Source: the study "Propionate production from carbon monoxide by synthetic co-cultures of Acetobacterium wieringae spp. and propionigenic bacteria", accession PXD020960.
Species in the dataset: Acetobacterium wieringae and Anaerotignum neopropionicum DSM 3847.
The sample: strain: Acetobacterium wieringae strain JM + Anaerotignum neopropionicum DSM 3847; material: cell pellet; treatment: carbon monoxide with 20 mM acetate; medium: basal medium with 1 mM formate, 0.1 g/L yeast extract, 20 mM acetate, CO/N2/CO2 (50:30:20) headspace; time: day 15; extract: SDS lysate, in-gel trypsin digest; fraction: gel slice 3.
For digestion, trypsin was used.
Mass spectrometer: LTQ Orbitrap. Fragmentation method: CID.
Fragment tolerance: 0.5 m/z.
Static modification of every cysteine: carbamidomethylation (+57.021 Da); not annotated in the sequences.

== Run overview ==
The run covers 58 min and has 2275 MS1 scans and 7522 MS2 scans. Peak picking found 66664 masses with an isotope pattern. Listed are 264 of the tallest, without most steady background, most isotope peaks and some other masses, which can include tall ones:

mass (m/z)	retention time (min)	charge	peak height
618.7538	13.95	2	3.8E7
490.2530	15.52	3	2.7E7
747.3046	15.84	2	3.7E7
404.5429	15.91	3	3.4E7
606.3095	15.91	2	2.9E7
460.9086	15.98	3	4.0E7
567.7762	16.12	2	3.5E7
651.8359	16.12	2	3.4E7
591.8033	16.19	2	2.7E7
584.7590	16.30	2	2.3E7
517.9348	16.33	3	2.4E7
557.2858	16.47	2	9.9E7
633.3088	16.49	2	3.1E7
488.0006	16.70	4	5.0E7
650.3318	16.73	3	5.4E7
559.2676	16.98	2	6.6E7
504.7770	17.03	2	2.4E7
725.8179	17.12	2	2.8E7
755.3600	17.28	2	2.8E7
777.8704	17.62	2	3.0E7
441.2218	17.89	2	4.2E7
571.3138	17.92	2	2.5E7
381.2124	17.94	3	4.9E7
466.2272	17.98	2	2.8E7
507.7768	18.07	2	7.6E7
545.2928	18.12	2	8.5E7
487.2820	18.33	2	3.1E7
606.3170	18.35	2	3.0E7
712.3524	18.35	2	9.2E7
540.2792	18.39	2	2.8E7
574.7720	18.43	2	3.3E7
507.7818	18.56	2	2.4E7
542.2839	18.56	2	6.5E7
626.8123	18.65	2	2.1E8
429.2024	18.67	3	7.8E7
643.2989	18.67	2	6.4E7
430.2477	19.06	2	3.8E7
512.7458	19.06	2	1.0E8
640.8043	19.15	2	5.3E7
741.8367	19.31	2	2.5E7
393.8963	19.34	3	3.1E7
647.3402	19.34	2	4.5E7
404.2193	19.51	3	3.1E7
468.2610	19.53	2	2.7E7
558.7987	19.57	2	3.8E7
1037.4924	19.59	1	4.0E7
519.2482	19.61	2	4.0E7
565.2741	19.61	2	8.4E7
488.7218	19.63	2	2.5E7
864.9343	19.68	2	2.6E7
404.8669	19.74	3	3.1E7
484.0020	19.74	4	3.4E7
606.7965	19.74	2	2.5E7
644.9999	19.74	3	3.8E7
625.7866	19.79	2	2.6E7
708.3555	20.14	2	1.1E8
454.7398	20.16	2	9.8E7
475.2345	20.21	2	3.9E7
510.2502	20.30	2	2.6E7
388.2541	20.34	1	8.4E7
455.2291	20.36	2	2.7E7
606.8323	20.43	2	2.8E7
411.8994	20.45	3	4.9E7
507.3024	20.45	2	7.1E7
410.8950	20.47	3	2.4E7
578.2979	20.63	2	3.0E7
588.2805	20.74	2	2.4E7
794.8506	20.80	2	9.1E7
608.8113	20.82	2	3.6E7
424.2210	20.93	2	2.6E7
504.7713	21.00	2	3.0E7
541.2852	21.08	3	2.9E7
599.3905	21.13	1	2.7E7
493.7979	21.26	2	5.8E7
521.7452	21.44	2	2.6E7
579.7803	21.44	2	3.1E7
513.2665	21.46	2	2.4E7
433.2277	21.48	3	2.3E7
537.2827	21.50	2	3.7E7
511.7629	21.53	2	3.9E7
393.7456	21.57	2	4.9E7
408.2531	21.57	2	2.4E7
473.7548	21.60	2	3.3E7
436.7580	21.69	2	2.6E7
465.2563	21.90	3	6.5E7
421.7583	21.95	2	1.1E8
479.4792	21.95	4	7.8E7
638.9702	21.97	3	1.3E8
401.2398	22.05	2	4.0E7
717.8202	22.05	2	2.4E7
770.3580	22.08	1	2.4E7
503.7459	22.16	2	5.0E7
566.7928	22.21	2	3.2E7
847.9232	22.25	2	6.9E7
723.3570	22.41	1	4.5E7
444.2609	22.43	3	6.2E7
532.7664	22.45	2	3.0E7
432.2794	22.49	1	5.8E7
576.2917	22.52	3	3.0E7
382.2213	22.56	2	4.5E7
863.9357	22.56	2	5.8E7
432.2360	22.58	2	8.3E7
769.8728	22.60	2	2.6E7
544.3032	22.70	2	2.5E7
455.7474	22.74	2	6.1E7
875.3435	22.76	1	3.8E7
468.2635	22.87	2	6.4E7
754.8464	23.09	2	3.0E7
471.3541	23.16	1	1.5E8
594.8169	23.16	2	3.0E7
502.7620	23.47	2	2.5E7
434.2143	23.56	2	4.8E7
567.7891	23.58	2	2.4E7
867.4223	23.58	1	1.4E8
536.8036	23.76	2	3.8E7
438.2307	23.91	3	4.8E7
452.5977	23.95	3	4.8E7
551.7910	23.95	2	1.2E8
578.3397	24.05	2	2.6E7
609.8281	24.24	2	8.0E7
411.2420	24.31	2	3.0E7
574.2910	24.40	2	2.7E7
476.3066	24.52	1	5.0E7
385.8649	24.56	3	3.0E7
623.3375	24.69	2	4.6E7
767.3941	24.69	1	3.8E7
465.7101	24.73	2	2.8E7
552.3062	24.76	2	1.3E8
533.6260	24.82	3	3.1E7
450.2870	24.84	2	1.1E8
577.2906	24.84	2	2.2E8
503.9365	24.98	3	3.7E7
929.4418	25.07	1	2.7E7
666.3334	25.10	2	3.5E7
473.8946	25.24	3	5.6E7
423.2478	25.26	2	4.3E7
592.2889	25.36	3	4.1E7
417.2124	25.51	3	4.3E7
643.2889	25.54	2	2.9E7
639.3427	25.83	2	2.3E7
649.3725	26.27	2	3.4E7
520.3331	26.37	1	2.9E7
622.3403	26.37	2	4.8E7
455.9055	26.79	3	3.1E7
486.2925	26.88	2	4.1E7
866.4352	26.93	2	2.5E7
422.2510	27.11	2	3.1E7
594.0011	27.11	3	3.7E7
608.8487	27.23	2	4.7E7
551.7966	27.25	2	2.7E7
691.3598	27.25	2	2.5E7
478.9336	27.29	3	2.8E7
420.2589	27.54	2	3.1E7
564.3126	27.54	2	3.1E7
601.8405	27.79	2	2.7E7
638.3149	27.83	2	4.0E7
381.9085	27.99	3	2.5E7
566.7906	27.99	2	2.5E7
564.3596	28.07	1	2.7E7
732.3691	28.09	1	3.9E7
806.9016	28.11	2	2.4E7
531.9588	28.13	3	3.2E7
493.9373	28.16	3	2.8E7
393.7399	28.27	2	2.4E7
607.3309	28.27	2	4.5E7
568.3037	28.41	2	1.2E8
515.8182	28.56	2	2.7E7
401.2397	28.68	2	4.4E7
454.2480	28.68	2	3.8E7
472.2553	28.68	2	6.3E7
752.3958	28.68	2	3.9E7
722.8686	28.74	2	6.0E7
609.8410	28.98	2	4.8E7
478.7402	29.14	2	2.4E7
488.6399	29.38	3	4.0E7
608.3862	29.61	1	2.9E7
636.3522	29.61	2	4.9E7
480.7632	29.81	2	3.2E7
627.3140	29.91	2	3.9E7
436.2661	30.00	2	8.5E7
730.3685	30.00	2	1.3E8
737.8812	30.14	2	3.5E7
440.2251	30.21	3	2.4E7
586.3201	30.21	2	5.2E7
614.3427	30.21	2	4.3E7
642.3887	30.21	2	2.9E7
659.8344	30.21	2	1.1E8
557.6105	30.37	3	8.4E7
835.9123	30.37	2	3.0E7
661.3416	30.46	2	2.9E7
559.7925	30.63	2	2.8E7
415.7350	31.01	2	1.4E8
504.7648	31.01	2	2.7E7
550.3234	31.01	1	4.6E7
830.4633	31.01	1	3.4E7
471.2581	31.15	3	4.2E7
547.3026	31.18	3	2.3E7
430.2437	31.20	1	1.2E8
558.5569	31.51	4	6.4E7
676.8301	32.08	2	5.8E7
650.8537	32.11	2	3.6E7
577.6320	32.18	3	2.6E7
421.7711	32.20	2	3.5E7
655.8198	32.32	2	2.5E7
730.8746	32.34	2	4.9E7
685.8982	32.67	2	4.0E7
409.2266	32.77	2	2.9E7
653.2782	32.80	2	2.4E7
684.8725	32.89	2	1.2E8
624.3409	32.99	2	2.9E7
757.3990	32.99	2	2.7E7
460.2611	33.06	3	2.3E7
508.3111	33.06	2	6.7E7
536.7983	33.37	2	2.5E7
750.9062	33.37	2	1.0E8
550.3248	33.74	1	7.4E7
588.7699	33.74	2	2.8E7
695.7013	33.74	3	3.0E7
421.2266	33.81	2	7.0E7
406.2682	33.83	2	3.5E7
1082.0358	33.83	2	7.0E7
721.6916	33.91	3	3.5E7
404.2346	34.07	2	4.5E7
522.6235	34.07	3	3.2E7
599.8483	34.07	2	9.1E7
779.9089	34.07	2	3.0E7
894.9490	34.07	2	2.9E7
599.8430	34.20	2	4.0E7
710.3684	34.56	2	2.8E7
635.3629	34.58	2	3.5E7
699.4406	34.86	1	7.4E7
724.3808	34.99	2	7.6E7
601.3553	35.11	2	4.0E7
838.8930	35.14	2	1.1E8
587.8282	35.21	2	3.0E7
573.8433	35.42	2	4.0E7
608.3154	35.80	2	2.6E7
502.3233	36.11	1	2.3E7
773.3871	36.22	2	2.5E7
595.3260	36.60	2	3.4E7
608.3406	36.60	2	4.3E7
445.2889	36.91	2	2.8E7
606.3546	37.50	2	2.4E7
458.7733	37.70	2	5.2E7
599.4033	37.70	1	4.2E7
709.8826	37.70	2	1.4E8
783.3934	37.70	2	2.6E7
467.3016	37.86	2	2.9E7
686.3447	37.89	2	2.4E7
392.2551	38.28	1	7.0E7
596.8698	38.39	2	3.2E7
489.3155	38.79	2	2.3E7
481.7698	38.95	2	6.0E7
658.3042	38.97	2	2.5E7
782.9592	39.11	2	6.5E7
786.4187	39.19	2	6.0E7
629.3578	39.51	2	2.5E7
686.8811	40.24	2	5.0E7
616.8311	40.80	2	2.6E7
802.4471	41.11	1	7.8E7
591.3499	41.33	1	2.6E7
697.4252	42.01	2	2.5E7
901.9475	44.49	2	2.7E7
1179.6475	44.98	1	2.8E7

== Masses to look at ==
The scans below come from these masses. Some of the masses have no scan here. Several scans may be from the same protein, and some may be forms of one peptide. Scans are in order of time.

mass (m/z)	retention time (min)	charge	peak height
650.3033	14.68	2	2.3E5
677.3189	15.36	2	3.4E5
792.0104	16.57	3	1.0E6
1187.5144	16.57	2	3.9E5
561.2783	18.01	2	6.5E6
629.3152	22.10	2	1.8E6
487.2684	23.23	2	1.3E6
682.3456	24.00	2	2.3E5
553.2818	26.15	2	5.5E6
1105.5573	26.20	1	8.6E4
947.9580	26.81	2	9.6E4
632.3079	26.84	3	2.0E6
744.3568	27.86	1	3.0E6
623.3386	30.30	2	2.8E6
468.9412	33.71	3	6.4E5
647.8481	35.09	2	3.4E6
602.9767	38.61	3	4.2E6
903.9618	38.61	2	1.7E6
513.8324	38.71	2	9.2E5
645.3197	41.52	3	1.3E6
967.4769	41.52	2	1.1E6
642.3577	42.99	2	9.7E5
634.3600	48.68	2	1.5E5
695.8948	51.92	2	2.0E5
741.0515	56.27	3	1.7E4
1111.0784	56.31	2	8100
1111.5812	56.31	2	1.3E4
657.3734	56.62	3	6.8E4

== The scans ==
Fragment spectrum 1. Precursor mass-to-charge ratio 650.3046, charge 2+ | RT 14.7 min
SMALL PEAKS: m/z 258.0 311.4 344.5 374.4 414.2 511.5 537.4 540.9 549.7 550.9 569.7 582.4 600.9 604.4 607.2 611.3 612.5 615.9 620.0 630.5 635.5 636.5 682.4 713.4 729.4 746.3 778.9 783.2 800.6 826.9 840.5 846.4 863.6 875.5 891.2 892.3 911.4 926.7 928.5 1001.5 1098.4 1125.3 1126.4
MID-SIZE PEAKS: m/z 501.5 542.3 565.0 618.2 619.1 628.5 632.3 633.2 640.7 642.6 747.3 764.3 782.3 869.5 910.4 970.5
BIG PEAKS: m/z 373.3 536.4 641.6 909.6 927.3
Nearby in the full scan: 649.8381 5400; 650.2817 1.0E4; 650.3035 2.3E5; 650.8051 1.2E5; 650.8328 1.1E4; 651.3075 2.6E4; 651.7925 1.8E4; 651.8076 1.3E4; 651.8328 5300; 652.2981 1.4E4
Fragment annotation:
373.3: y3
374.4: y3 iso1
414.2: b4-NH3
536.4: y4
537.4: y4 iso1
549.7: y9++
635.5: y5
641.6: p-H2O++
746.3: b7-H2O
747.3: b7-NH3
764.3: b7
782.3: y6
783.2: y6 iso1
869.5: y7
910.4: b8-NH3
911.4: b8-NH3 iso1
927.3: b8
928.5: b8 iso1
970.5: y8
1098.4: y9
Candidate: SNQTSM(ox)VYPTR
Match probability: 0.99
Protein: Uridine kinase (udk_2, A0A136WBU3, Anaerotignum neopropionicum)

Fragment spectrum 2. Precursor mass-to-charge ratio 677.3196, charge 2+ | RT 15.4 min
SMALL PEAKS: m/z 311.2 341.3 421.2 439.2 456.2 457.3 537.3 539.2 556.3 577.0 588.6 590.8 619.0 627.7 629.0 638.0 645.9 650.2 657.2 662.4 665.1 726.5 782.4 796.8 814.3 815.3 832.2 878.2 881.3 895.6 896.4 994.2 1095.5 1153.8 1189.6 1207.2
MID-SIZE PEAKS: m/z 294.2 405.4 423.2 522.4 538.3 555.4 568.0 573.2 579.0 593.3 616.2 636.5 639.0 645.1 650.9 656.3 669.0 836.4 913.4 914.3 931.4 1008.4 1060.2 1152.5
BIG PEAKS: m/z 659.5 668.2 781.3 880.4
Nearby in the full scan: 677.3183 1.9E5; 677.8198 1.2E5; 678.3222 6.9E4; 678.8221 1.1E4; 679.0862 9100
Fragment annotation:
294.2: y2
423.2: y3
456.2: b5-H2O
573.2: b6
593.3: y5
656.3: b7-H2O
662.4: y6-H2O
668.2: p-H2O++
781.3: y7
782.4: y7 iso1
814.3: b9-H2O
832.2: b9
880.4: y8
881.3: y8 iso1
913.4: b10-H2O
914.3: b10-NH3
931.4: b10
1008.4: y9
1095.5: y10
1152.5: y11
1189.6: b12-H2O
Candidate: SNGSQVTSAVEM(ox)K
Match probability: 0.99
Protein: ABC transporter substrate-binding protein (FXB42_11815, A0A5D0WLH7, Acetobacterium wieringae)

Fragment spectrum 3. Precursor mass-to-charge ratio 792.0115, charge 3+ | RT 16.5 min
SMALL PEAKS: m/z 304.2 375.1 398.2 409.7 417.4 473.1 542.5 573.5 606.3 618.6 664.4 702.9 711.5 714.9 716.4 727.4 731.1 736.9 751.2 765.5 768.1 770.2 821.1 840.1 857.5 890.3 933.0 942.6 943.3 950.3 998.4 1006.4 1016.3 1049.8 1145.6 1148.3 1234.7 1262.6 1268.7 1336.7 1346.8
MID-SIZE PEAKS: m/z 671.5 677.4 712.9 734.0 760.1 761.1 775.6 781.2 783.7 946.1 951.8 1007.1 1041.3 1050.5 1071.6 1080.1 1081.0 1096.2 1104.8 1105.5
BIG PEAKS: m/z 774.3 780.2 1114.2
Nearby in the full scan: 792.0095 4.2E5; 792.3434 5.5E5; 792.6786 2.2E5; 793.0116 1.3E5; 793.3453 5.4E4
Fragment annotation:
473.1: b4
606.3: y5
712.9: b12++
716.4: y6-H2O
734.0: y12-H2O++
770.2: b13++
821.1: b14++
857.5: y14++
890.3: b8
942.6: y16-H2O++
950.3: y8
951.8: y16++
1006.4: b17++
1016.3: y17++
1049.8: b18++
1071.6: y18-H2O++
1114.2: b19++
Candidate: TLEESTQTQENYDTQKDSQE
Match probability: 0.99
Protein: Uncharacterized protein (CLNEO_28950, A0A136WBN2, Anaerotignum neopropionicum)

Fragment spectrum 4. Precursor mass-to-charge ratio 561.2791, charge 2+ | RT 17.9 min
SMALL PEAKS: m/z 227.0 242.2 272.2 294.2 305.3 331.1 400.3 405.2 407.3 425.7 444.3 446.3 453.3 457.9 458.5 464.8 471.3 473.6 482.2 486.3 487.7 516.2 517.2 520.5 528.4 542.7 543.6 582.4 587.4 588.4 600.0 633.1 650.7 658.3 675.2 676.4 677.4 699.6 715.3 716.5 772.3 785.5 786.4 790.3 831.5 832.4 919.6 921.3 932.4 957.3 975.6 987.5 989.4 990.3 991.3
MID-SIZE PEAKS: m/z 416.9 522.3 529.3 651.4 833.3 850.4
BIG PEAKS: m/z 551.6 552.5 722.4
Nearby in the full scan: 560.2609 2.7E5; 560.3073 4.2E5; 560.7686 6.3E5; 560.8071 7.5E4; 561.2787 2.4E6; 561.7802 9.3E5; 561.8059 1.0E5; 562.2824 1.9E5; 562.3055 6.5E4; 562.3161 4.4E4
Fragment annotation:
272.2: b3
294.2: y2
400.3: b4
407.3: y3
416.9: y7-H2O++
453.3: b5-H2O
471.3: b5
522.3: y4
582.4: b6-H2O
651.4: y5
722.4: y6
832.4: y7-H2O
850.4: y7
975.6: b9
Candidate: TGIQAEDIM(ox)K
Match probability: 0.99
Protein: Stage 0 sporulation protein A homolog (cheV, A0A136WJ03, Anaerotignum neopropionicum)

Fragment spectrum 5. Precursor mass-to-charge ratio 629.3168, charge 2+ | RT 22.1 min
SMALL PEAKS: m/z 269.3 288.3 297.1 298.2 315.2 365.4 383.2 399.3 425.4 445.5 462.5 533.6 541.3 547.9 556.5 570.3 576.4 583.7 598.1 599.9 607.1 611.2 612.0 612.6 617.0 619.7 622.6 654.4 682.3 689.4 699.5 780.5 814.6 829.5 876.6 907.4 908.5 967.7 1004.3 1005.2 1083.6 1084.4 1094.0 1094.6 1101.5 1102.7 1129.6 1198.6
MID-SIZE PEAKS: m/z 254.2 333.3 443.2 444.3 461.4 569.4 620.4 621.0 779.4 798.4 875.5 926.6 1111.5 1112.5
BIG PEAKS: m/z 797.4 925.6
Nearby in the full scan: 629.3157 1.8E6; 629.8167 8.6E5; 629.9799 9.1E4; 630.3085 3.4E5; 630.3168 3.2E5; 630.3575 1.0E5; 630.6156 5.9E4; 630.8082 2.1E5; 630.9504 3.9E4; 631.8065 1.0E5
Fragment annotation: none
Candidate: no confident match

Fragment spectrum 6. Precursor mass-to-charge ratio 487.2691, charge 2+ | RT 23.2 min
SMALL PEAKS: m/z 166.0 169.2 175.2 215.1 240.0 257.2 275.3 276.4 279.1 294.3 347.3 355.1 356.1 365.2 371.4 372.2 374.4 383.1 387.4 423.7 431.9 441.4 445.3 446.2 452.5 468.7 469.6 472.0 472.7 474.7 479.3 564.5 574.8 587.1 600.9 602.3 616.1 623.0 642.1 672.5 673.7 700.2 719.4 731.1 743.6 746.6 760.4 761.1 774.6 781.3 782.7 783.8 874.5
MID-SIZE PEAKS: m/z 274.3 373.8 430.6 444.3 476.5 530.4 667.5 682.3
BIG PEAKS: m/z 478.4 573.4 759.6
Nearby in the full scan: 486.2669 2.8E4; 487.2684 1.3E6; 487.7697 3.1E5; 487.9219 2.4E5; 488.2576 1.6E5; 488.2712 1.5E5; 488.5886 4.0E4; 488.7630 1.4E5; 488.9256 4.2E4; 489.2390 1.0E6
Fragment annotation:
175.2: y1
215.1: b2
274.3: y2 or a3
387.4: y3
444.3: y4
445.3: y4 iso1
478.4: p-H2O++
530.4: b5
573.4: y5
682.3: b7-H2O
759.6: y7
760.4: y7 iso1
874.5: y8
Candidate: VDSVEGIVR
Match probability: 0.99
Protein: Stage 0 sporulation protein A homolog (cheV, A0A136WJ03, Anaerotignum neopropionicum)

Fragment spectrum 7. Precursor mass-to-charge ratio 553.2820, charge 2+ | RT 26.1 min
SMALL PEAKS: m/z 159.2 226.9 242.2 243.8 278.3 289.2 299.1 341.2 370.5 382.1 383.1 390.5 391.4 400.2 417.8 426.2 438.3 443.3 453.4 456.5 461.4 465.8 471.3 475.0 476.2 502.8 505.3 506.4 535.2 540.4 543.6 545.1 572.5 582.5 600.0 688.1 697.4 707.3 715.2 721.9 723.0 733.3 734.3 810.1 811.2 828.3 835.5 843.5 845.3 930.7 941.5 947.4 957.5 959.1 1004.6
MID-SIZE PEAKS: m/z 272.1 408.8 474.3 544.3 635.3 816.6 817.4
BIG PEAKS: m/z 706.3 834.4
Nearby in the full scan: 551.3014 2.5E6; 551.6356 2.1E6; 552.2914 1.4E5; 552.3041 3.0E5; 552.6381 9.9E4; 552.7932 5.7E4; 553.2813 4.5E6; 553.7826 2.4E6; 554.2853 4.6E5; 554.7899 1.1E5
Relative to scan 4, this peptide measures about 15.99 Da lighter. Shared peaks include scan 4's b3, b4 and b5. Shifted by that mass: that scan's y2 to 278.3, y3 to 391.4, y4 to 506.4, y5 to 635.3, y6 to 706.3.
Fragment annotation:
272.1: b3
278.3: y2
383.1: b4-NH3
391.4: y3
400.2: b4
408.8: y7-H2O++
417.8: y7++
443.3: a5
453.4: b5-H2O
471.3: b5
474.3: y8++
502.8: y9++
506.4: y4
544.3: p-H2O++
582.5: b6-H2O
635.3: y5
697.4: b7-H2O
706.3: y6
707.3: y6 iso1
715.2: b7
817.4: y7-NH3
828.3: b8
834.4: y7
835.5: y7 iso1
941.5: b9-H2O
947.4: y8
1004.6: y9
Candidate: TGIQAEDIMK
Match probability: 0.99
Protein: Stage 0 sporulation protein A homolog (cheV, A0A136WJ03, Anaerotignum neopropionicum)

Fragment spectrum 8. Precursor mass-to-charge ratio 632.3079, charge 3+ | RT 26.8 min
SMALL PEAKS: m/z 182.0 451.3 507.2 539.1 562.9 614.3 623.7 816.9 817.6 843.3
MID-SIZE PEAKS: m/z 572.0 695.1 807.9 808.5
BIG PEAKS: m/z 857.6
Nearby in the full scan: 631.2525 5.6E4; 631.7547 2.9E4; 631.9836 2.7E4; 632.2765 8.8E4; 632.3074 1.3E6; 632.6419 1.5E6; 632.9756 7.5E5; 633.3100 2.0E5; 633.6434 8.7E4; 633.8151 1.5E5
Fragment annotation:
182.0: y1
507.2: y4
562.9: y10++
572.0: b16+++
695.1: b13++
807.9: b15++
816.9: y15++
857.6: b16++
Candidate: VYAGNEHPHAAQLPEVY
Match probability: 0.90
Protein: Large ribosomal subunit protein uL13 (rplM, A0A1F2PM87, Acetobacterium wieringae)

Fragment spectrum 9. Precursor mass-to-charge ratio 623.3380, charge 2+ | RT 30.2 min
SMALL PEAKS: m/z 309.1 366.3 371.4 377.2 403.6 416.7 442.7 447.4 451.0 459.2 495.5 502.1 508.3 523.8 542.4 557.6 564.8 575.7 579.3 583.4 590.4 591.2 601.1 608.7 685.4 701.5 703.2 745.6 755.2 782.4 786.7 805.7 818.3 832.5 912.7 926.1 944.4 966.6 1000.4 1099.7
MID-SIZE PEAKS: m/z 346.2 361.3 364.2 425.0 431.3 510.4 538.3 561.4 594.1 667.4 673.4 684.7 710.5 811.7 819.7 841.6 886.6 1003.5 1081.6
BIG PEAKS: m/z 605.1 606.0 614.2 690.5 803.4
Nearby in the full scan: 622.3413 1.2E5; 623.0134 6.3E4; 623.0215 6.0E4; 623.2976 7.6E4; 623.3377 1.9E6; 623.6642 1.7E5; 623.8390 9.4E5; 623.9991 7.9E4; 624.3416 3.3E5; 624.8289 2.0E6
Fragment annotation:
447.4: y4
561.4: y5
614.2: p-H2O++
667.4: b6-H2O
673.4: y6-NH3
685.4: b6
690.5: y6
782.4: b7-NH3
803.4: y7
886.6: b8
1003.5: y9
1081.6: b10-H2O
Candidate: EISLLENSNVK
Match probability: 0.99
Protein: Lipoprotein (CLNEO_29230, A0A136WB28, Anaerotignum neopropionicum)

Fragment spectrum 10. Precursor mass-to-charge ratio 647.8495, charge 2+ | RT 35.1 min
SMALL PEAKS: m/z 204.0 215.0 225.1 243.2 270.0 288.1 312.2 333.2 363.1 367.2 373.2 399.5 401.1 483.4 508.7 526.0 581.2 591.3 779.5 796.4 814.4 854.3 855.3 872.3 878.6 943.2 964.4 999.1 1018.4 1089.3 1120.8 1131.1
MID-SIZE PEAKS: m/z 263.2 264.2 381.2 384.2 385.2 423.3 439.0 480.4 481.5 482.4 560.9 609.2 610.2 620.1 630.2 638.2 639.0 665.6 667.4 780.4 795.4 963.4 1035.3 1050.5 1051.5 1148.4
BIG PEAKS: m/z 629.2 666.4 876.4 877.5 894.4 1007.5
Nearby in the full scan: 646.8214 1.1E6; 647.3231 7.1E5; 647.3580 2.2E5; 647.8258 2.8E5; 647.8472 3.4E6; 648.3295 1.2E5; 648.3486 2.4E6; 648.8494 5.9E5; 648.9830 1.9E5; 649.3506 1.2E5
Fragment annotation:
243.2: y2-NH3
270.0: b3-H2O
288.1: b3
333.2: y5++
373.2: a4
384.2: b4-NH3
401.1: b4
423.3: y3
560.9: y9++
780.4: y6
854.3: b8-H2O
855.3: b8-NH3
872.3: b8
894.4: y7
1007.5: y8
1018.4: b9-NH3
Candidate: SSLINDELYIK
Match probability: 0.99
Protein: Stage 0 sporulation protein A homolog (cheV, A0A136WJ03, Anaerotignum neopropionicum)

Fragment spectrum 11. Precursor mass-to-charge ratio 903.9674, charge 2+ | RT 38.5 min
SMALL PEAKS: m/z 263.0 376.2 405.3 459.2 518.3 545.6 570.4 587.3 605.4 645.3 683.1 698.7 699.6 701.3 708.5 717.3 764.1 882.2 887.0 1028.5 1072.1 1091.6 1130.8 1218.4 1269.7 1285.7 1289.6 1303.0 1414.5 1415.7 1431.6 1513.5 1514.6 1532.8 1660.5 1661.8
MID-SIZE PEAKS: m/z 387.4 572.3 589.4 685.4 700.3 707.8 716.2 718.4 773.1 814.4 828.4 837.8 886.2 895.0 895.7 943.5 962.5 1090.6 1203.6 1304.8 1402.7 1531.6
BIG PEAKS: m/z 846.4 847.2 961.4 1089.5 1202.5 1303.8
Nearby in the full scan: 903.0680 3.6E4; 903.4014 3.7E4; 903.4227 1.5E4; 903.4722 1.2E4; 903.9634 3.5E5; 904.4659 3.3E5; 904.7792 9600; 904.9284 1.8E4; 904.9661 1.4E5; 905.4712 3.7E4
Fragment annotation:
263.0: b2
376.2: b3
405.3: y3
518.3: y4
572.3: y5-NH3
587.3: b5-H2O
589.4: y5
605.4: b5
645.3: b11++
700.3: b6-H2O or y6-NH3
718.4: b6
773.1: y13++
828.4: b7-H2O or y7-H2O
846.4: y7
847.2: y7 iso1
895.0: p-H2O++
943.5: b8-H2O
961.4: y8
962.5: y8 iso1
1089.5: y9
1090.6: y9 iso1
1202.5: y10
1203.6: y10 iso1
1218.4: b10
1285.7: y11-H2O
1289.6: b11
1303.8: y11
1304.8: y11 iso1
1402.7: b12
1431.6: y12
1531.6: b13
1532.8: b13 iso1
Candidate: DFLQTIKDEQALEEK
Match probability: 0.99
Protein: Stage 0 sporulation protein A homolog (cheV, A0A136WJ03, Anaerotignum neopropionicum)

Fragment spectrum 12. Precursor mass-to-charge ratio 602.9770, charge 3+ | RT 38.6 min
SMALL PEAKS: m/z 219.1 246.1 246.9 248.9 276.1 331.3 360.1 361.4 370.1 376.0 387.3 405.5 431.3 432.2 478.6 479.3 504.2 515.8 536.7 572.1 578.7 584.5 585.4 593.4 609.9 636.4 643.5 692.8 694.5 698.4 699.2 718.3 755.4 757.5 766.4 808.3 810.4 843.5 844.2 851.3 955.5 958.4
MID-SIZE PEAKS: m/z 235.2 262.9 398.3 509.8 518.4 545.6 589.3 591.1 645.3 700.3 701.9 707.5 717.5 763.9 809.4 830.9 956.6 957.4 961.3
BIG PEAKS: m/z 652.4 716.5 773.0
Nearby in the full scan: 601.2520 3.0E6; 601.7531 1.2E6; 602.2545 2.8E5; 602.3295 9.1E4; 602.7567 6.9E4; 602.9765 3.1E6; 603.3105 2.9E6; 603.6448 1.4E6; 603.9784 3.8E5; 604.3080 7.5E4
The same neutral mass as scan 11, at another charge and at about the same time. The peaks in common include that scan's b2, b3, b11++, y4, y5 and y13++.
Fragment annotation:
262.9: b2
276.1: y2
376.0: b3
504.2: b4
518.4: y4
545.6: b9++ or y9++
589.3: y5
609.9: b10++
645.3: b11++
652.4: y11++
699.2: y6-H2O
700.3: b6-H2O or y6-NH3
701.9: b12++
716.5: y12++
763.9: y13-H2O++
766.4: b13++
773.0: y13++
830.9: b14++
961.3: y8 or b8
Candidate: DFLQTIKDEQALEEK
Match probability: 0.99
Protein: Stage 0 sporulation protein A homolog (cheV, A0A136WJ03, Anaerotignum neopropionicum)

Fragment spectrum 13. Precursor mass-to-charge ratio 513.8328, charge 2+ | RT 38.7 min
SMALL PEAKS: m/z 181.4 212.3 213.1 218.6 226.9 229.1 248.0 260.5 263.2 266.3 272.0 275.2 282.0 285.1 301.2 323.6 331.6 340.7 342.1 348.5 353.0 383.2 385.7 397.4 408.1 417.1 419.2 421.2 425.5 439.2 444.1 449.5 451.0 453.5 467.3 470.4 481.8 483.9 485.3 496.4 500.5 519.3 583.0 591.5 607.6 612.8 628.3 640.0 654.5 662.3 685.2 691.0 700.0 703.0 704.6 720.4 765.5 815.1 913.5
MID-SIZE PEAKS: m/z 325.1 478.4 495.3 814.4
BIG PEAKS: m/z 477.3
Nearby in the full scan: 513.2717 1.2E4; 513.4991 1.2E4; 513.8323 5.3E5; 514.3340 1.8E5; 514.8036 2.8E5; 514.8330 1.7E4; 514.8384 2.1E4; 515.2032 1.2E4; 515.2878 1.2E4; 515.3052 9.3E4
Fragment annotation:
213.1: b2
325.1: b3-NH3
342.1: b3
444.1: y4
628.3: y6
814.4: y8
913.5: y9
Candidate: IVEGLALLAK
Match probability: 0.90
Protein: ABC transporter substrate-binding protein (FXB42_11815, A0A5D0WLH7, Acetobacterium wieringae)

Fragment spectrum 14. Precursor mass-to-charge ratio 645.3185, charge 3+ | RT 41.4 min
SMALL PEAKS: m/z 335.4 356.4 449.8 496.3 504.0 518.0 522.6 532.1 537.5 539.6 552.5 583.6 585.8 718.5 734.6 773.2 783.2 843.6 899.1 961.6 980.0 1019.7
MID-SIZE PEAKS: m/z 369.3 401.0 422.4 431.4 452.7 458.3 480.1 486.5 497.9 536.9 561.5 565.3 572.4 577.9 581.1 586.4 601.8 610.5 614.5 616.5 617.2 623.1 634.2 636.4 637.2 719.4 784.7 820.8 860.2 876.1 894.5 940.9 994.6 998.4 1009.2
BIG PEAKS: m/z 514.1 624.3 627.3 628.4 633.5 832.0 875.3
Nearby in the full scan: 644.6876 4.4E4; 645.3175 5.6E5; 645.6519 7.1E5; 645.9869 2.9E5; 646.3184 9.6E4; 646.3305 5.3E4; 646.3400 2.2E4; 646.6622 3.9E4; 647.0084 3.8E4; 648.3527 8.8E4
Fragment annotation:
369.3: b4
422.4: y4
497.9: y9++
514.1: b10++
537.5: y5
583.6: b6
832.0: y15++
875.3: y16++
894.5: b17++
994.6: y9
Candidate: ALSPTIDEISQELDAGM(ox)K
Match probability: 0.90
Protein: Thioredoxin (trxA, A0A5D0WT58, Acetobacterium wieringae)

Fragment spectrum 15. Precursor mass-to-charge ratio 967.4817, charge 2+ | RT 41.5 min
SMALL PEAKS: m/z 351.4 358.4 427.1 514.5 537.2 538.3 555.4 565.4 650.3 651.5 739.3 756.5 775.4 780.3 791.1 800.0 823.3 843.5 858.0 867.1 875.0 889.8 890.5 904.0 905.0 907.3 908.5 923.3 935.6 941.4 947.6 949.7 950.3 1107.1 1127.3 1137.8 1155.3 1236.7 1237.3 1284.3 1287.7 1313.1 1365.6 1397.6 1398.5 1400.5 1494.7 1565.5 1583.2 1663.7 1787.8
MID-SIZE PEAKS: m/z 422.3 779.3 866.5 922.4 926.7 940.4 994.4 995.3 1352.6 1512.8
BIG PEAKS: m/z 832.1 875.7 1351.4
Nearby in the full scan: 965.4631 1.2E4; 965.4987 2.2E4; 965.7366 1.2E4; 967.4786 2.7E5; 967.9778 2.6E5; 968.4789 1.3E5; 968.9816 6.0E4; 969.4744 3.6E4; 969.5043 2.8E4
Same neutral mass as scan 14, in a different charge state and at about the same time. Shared peaks include that scan's y4, y5, y9, y15++ and y16++.
Fragment annotation:
422.3: y4
537.2: y5
555.4: a6
565.4: b6-H2O
650.3: y6
779.3: y7
780.3: y7 iso1
832.1: y15++
866.5: y16-H2O++
875.7: y16++
907.3: y8
922.4: b9-H2O
923.3: b9-H2O iso1
940.4: b9
941.4: b9 iso1
994.4: y9
995.3: y9 iso1
1236.7: y11
1351.4: y12
1397.6: b13
1398.5: b13 iso1
1494.7: b14-H2O
1512.8: b14
1787.8: b17
Candidate: ALSPTIDEISQELDAGM(ox)K
Match probability: 0.99
Protein: Thioredoxin (trxA, A0A5D0WT58, Acetobacterium wieringae)

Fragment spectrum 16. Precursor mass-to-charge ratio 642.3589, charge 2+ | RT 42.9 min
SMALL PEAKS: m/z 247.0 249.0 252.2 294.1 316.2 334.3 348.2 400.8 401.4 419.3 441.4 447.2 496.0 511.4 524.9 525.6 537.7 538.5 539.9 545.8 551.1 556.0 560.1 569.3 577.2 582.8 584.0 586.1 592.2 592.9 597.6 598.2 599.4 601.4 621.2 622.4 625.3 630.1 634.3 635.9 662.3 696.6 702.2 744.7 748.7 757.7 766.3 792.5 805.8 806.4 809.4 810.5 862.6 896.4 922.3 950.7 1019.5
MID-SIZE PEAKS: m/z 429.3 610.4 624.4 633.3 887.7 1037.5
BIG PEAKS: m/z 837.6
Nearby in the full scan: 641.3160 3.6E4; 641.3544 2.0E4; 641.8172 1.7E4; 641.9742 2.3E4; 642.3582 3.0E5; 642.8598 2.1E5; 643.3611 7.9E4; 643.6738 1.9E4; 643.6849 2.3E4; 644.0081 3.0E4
Fragment annotation:
247.0: b2
316.2: b3-H2O
334.3: b3
429.3: b4-H2O
441.4: y3
447.2: b4
622.4: y5-NH3
633.3: p-H2O++
837.6: y7
950.7: y8
1037.5: y9
Candidate: VM(ox)SIPTVVFFK
Match probability: 0.99
Protein: Thioredoxin (trxA, A0A5D0WT58, Acetobacterium wieringae)

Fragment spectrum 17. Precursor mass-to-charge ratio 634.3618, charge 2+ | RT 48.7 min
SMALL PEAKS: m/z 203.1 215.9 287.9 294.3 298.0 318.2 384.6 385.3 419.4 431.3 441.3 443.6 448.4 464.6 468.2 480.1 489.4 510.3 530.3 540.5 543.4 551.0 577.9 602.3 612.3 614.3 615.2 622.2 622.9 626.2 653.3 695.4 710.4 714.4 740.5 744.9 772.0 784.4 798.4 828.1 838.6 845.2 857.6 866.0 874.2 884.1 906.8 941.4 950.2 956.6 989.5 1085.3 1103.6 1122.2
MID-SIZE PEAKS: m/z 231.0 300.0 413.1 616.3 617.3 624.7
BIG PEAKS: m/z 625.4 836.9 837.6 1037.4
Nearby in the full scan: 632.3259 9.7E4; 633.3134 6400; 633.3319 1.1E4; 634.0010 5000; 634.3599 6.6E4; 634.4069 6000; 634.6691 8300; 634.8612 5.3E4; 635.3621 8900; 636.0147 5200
Compared with scan 16, the neutral mass is about 15.99 Da lighter. Recurring here: scan 16's y3, y7 and y9. Shifted by that mass: scan 16's b2 to 231.0, b3 to 318.2, b4 to 431.3.
Fragment annotation:
203.1: a2
231.0: b2
294.3: y2
300.0: b3-H2O
318.2: b3
413.1: b4-H2O
431.3: b4
441.3: y3
510.3: b5-H2O
540.5: y4
625.4: p-H2O++
710.4: b7-H2O
740.5: y6
837.6: y7
838.6: y7 iso1
956.6: b9-H2O
1037.4: y9
1103.6: b10-H2O
Candidate: VMSIPTVVFFK
Match probability: 0.99
Protein: Thioredoxin (trxA, A0A5D0WT58, Acetobacterium wieringae)

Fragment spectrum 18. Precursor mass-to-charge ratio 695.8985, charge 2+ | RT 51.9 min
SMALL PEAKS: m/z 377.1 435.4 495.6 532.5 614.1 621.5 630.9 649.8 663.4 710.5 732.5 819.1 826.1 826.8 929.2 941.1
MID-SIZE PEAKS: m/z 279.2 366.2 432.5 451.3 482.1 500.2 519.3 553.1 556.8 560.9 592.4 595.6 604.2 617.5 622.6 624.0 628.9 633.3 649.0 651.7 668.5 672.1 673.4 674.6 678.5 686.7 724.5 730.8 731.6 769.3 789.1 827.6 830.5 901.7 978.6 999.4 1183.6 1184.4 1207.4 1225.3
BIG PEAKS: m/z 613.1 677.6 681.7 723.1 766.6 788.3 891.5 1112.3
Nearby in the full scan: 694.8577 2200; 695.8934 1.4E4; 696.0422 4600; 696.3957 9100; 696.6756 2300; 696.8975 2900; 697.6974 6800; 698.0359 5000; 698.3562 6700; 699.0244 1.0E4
Fragment annotation:
279.2: y2
482.1: b5-H2O
500.2: b5
604.2: y5-H2O
668.5: b7
686.7: p-H2O++
723.1: y6
769.3: b8
891.5: y8
978.6: y9
999.4: b10
Candidate: IVSLSPATTEILF
Match probability: 0.99
Protein: ABC transporter substrate-binding protein (FXB42_11815, A0A5D0WLH7, Acetobacterium wieringae)

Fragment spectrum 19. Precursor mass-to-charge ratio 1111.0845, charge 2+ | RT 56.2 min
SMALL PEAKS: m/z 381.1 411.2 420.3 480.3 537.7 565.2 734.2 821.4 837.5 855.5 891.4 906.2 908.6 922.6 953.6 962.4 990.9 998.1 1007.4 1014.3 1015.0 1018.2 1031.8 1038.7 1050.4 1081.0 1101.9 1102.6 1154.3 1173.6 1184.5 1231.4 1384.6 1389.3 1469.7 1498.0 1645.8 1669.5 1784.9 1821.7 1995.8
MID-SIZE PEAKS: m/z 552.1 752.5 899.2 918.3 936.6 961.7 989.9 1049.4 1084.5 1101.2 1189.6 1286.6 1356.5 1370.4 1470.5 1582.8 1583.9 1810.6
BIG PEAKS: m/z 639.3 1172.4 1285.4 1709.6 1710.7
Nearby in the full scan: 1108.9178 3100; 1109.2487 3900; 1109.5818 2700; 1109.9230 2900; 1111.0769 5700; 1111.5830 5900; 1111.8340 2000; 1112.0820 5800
Fragment annotation:
411.2: b4
552.1: y4
639.3: y5
734.2: y6-H2O
837.5: b8
855.5: y15++
899.2: y7
906.2: y16++
908.6: a9
918.3: b9-H2O
936.6: b9
962.4: y17++
998.1: y18++
1014.3: y8
1049.4: b10
1050.4: b10 iso1
1101.2: y9
1101.9: p-H2O++
1154.3: y10-H2O
1172.4: y10
1189.6: b12-H2O
1285.4: y11
1286.6: y11 iso1
1384.6: y12
1469.7: b14
1582.8: b15
1583.9: b15 iso1
1709.6: y15
1710.7: y15 iso1
1784.9: b17
1810.6: y16
Candidate: IIALTPDLVLASDFISDDM(ox)R
Match probability: 0.99
Protein: ABC transporter substrate-binding protein (FXB42_11815, A0A5D0WLH7, Acetobacterium wieringae)

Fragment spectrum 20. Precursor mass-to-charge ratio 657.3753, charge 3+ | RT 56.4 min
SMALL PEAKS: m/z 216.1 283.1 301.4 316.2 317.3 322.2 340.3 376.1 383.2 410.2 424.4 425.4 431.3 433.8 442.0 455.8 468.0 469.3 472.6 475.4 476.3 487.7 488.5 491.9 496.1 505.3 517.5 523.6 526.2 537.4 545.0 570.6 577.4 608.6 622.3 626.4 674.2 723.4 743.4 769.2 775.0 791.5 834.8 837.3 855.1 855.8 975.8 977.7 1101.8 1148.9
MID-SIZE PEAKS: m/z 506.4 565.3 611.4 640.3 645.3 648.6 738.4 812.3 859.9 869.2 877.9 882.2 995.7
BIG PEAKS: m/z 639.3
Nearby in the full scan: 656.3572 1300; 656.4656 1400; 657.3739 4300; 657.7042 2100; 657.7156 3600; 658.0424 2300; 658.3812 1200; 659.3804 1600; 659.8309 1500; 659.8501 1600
Fragment annotation:
545.0: y10++
639.3: b6-NH3
640.3: b6-NH3 iso1
769.2: b7
812.3: b15++
859.9: b16-H2O++
877.9: y16++
882.2: b8
995.7: b9
Candidate: NTTELPIILAEDSILLSK
Match probability: 0.90
Protein: Stage 0 sporulation protein A homolog (cheV, A0A136WJ03, Anaerotignum neopropionicum)

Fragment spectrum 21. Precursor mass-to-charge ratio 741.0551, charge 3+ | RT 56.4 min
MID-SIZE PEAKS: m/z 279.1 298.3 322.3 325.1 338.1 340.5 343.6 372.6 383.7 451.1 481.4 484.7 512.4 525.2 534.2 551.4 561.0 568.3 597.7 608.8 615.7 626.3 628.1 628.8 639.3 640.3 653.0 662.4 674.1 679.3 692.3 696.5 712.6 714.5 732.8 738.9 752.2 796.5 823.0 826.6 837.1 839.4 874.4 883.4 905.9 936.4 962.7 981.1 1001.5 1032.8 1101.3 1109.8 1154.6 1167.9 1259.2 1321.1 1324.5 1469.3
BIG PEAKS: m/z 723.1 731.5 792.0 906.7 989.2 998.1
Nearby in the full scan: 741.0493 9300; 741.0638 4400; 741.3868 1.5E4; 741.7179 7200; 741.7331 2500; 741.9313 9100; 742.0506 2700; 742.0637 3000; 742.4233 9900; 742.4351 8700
Same neutral mass as scan 19, at another charge and at about the same time. Recurring here: scan 19's y5, y9, y16++, y17++ and y18++.
Fragment annotation:
298.3: b3
322.3: y2
512.4: b5
534.2: y4-H2O
551.4: y9++
561.0: b11++
639.3: y5
653.0: b13-H2O++
662.4: b13++
696.5: a7
752.2: y6
792.0: b15++
826.6: b16-H2O++
905.9: y16++
962.7: y17++
989.2: y18-H2O++
998.1: y18++
1101.3: y9
Candidate: IIALTPDLVLASDFISDDM(ox)R
Match probability: 0.99
Protein: ABC transporter substrate-binding protein (FXB42_11815, A0A5D0WLH7, Acetobacterium wieringae)

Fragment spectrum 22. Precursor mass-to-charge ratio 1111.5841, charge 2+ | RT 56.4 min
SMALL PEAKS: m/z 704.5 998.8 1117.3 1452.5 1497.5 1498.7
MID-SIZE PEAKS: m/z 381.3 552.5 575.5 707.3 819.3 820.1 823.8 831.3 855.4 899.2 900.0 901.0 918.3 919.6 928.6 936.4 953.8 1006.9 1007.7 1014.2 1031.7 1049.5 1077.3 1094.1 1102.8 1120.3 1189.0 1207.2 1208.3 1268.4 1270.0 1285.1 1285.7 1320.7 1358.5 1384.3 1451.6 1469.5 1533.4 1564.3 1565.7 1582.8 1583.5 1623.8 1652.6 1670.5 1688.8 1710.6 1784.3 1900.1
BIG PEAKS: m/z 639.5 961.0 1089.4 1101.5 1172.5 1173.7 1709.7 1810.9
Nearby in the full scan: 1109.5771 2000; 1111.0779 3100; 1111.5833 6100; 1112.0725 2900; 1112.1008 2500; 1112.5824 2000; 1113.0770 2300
Fragment annotation:
819.3: b8-H2O
820.1: b8-H2O iso1
855.4: y15++
899.2: y7
918.3: b9-H2O
936.4: b9
1014.2: y8
1049.5: b10
1101.5: y9
1172.5: y10
1268.4: y11-NH3
1384.3: y12
1451.6: b14-H2O
1452.5: b14-H2O iso1
1469.5: b14
1497.5: y13
1582.8: b15
1709.7: y15
1710.6: y15 iso1
1810.9: y16
Candidate: IIALTPDLVLASDFISDDM(ox)R via the M+1 peak
Match probability: 0.99
Protein: ABC transporter substrate-binding protein (FXB42_11815, A0A5D0WLH7, Acetobacterium wieringae)

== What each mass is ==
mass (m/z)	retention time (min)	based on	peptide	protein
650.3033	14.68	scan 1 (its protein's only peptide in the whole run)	SNQTSM(ox)VYPTR	Uridine kinase (A0A136WBU3) (rests on one peptide)
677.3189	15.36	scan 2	SNGSQVTSAVEM(ox)K	ABC transporter substrate-binding protein (A0A5D0WLH7)
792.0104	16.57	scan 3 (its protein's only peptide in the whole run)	TLEESTQTQENYDTQKDSQE	Uncharacterized protein (A0A136WBN2) (rests on one peptide)
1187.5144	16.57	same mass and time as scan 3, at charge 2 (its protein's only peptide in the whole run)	TLEESTQTQENYDTQKDSQE	Uncharacterized protein (A0A136WBN2) (rests on one peptide)
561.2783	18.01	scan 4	TGIQAEDIM(ox)K	cheV
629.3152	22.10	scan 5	unknown	-
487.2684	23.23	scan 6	VDSVEGIVR	cheV
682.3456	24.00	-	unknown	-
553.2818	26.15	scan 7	TGIQAEDIMK	cheV
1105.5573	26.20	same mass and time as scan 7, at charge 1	TGIQAEDIMK	cheV
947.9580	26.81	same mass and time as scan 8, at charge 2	VYAGNEHPHAAQLPEVY	rplM
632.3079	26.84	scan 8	VYAGNEHPHAAQLPEVY	rplM
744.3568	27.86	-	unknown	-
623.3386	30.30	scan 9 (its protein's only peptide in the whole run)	EISLLENSNVK	Lipoprotein (A0A136WB28) (rests on one peptide)
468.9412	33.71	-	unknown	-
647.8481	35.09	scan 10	SSLINDELYIK	cheV
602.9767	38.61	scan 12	DFLQTIKDEQALEEK	cheV
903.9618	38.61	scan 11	DFLQTIKDEQALEEK	cheV
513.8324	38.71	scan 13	IVEGLALLAK	ABC transporter substrate-binding protein (A0A5D0WLH7)
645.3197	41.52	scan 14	ALSPTIDEISQELDAGM(ox)K	trxA
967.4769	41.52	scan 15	ALSPTIDEISQELDAGM(ox)K	trxA
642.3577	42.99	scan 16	VM(ox)SIPTVVFFK	trxA
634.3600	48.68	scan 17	VMSIPTVVFFK	trxA
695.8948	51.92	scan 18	IVSLSPATTEILF	ABC transporter substrate-binding protein (A0A5D0WLH7)
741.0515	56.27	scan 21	IIALTPDLVLASDFISDDM(ox)R	ABC transporter substrate-binding protein (A0A5D0WLH7)
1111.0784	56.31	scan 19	IIALTPDLVLASDFISDDM(ox)R	ABC transporter substrate-binding protein (A0A5D0WLH7)
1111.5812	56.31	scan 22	IIALTPDLVLASDFISDDM(ox)R via the M+1 peak	ABC transporter substrate-binding protein (A0A5D0WLH7)
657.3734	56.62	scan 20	NTTELPIILAEDSILLSK	cheV

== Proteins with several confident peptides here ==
- Scans 2, 13, 18, 19, 21 and 22: 4 peptides of ABC transporter substrate-binding protein (FXB42_11815, A0A5D0WLH7, Acetobacterium wieringae). These scans cover residues 23-35, 62-74, 112-131 and 295-304 of its 313 residues.
- Scans 4, 6, 7, 10, 11, 12 and 20: 5 peptides of Stage 0 sporulation protein A homolog (cheV, A0A136WJ03, Anaerotignum neopropionicum). These scans cover residues 103-111, 159-168, 173-190, 215-229 and 266-276 of its 315 residues.
- Scans 14, 15, 16 and 17: 2 peptides of Thioredoxin (trxA, A0A5D0WT58, Acetobacterium wieringae). These scans cover residues 39-56 and 74-84 of its 108 residues.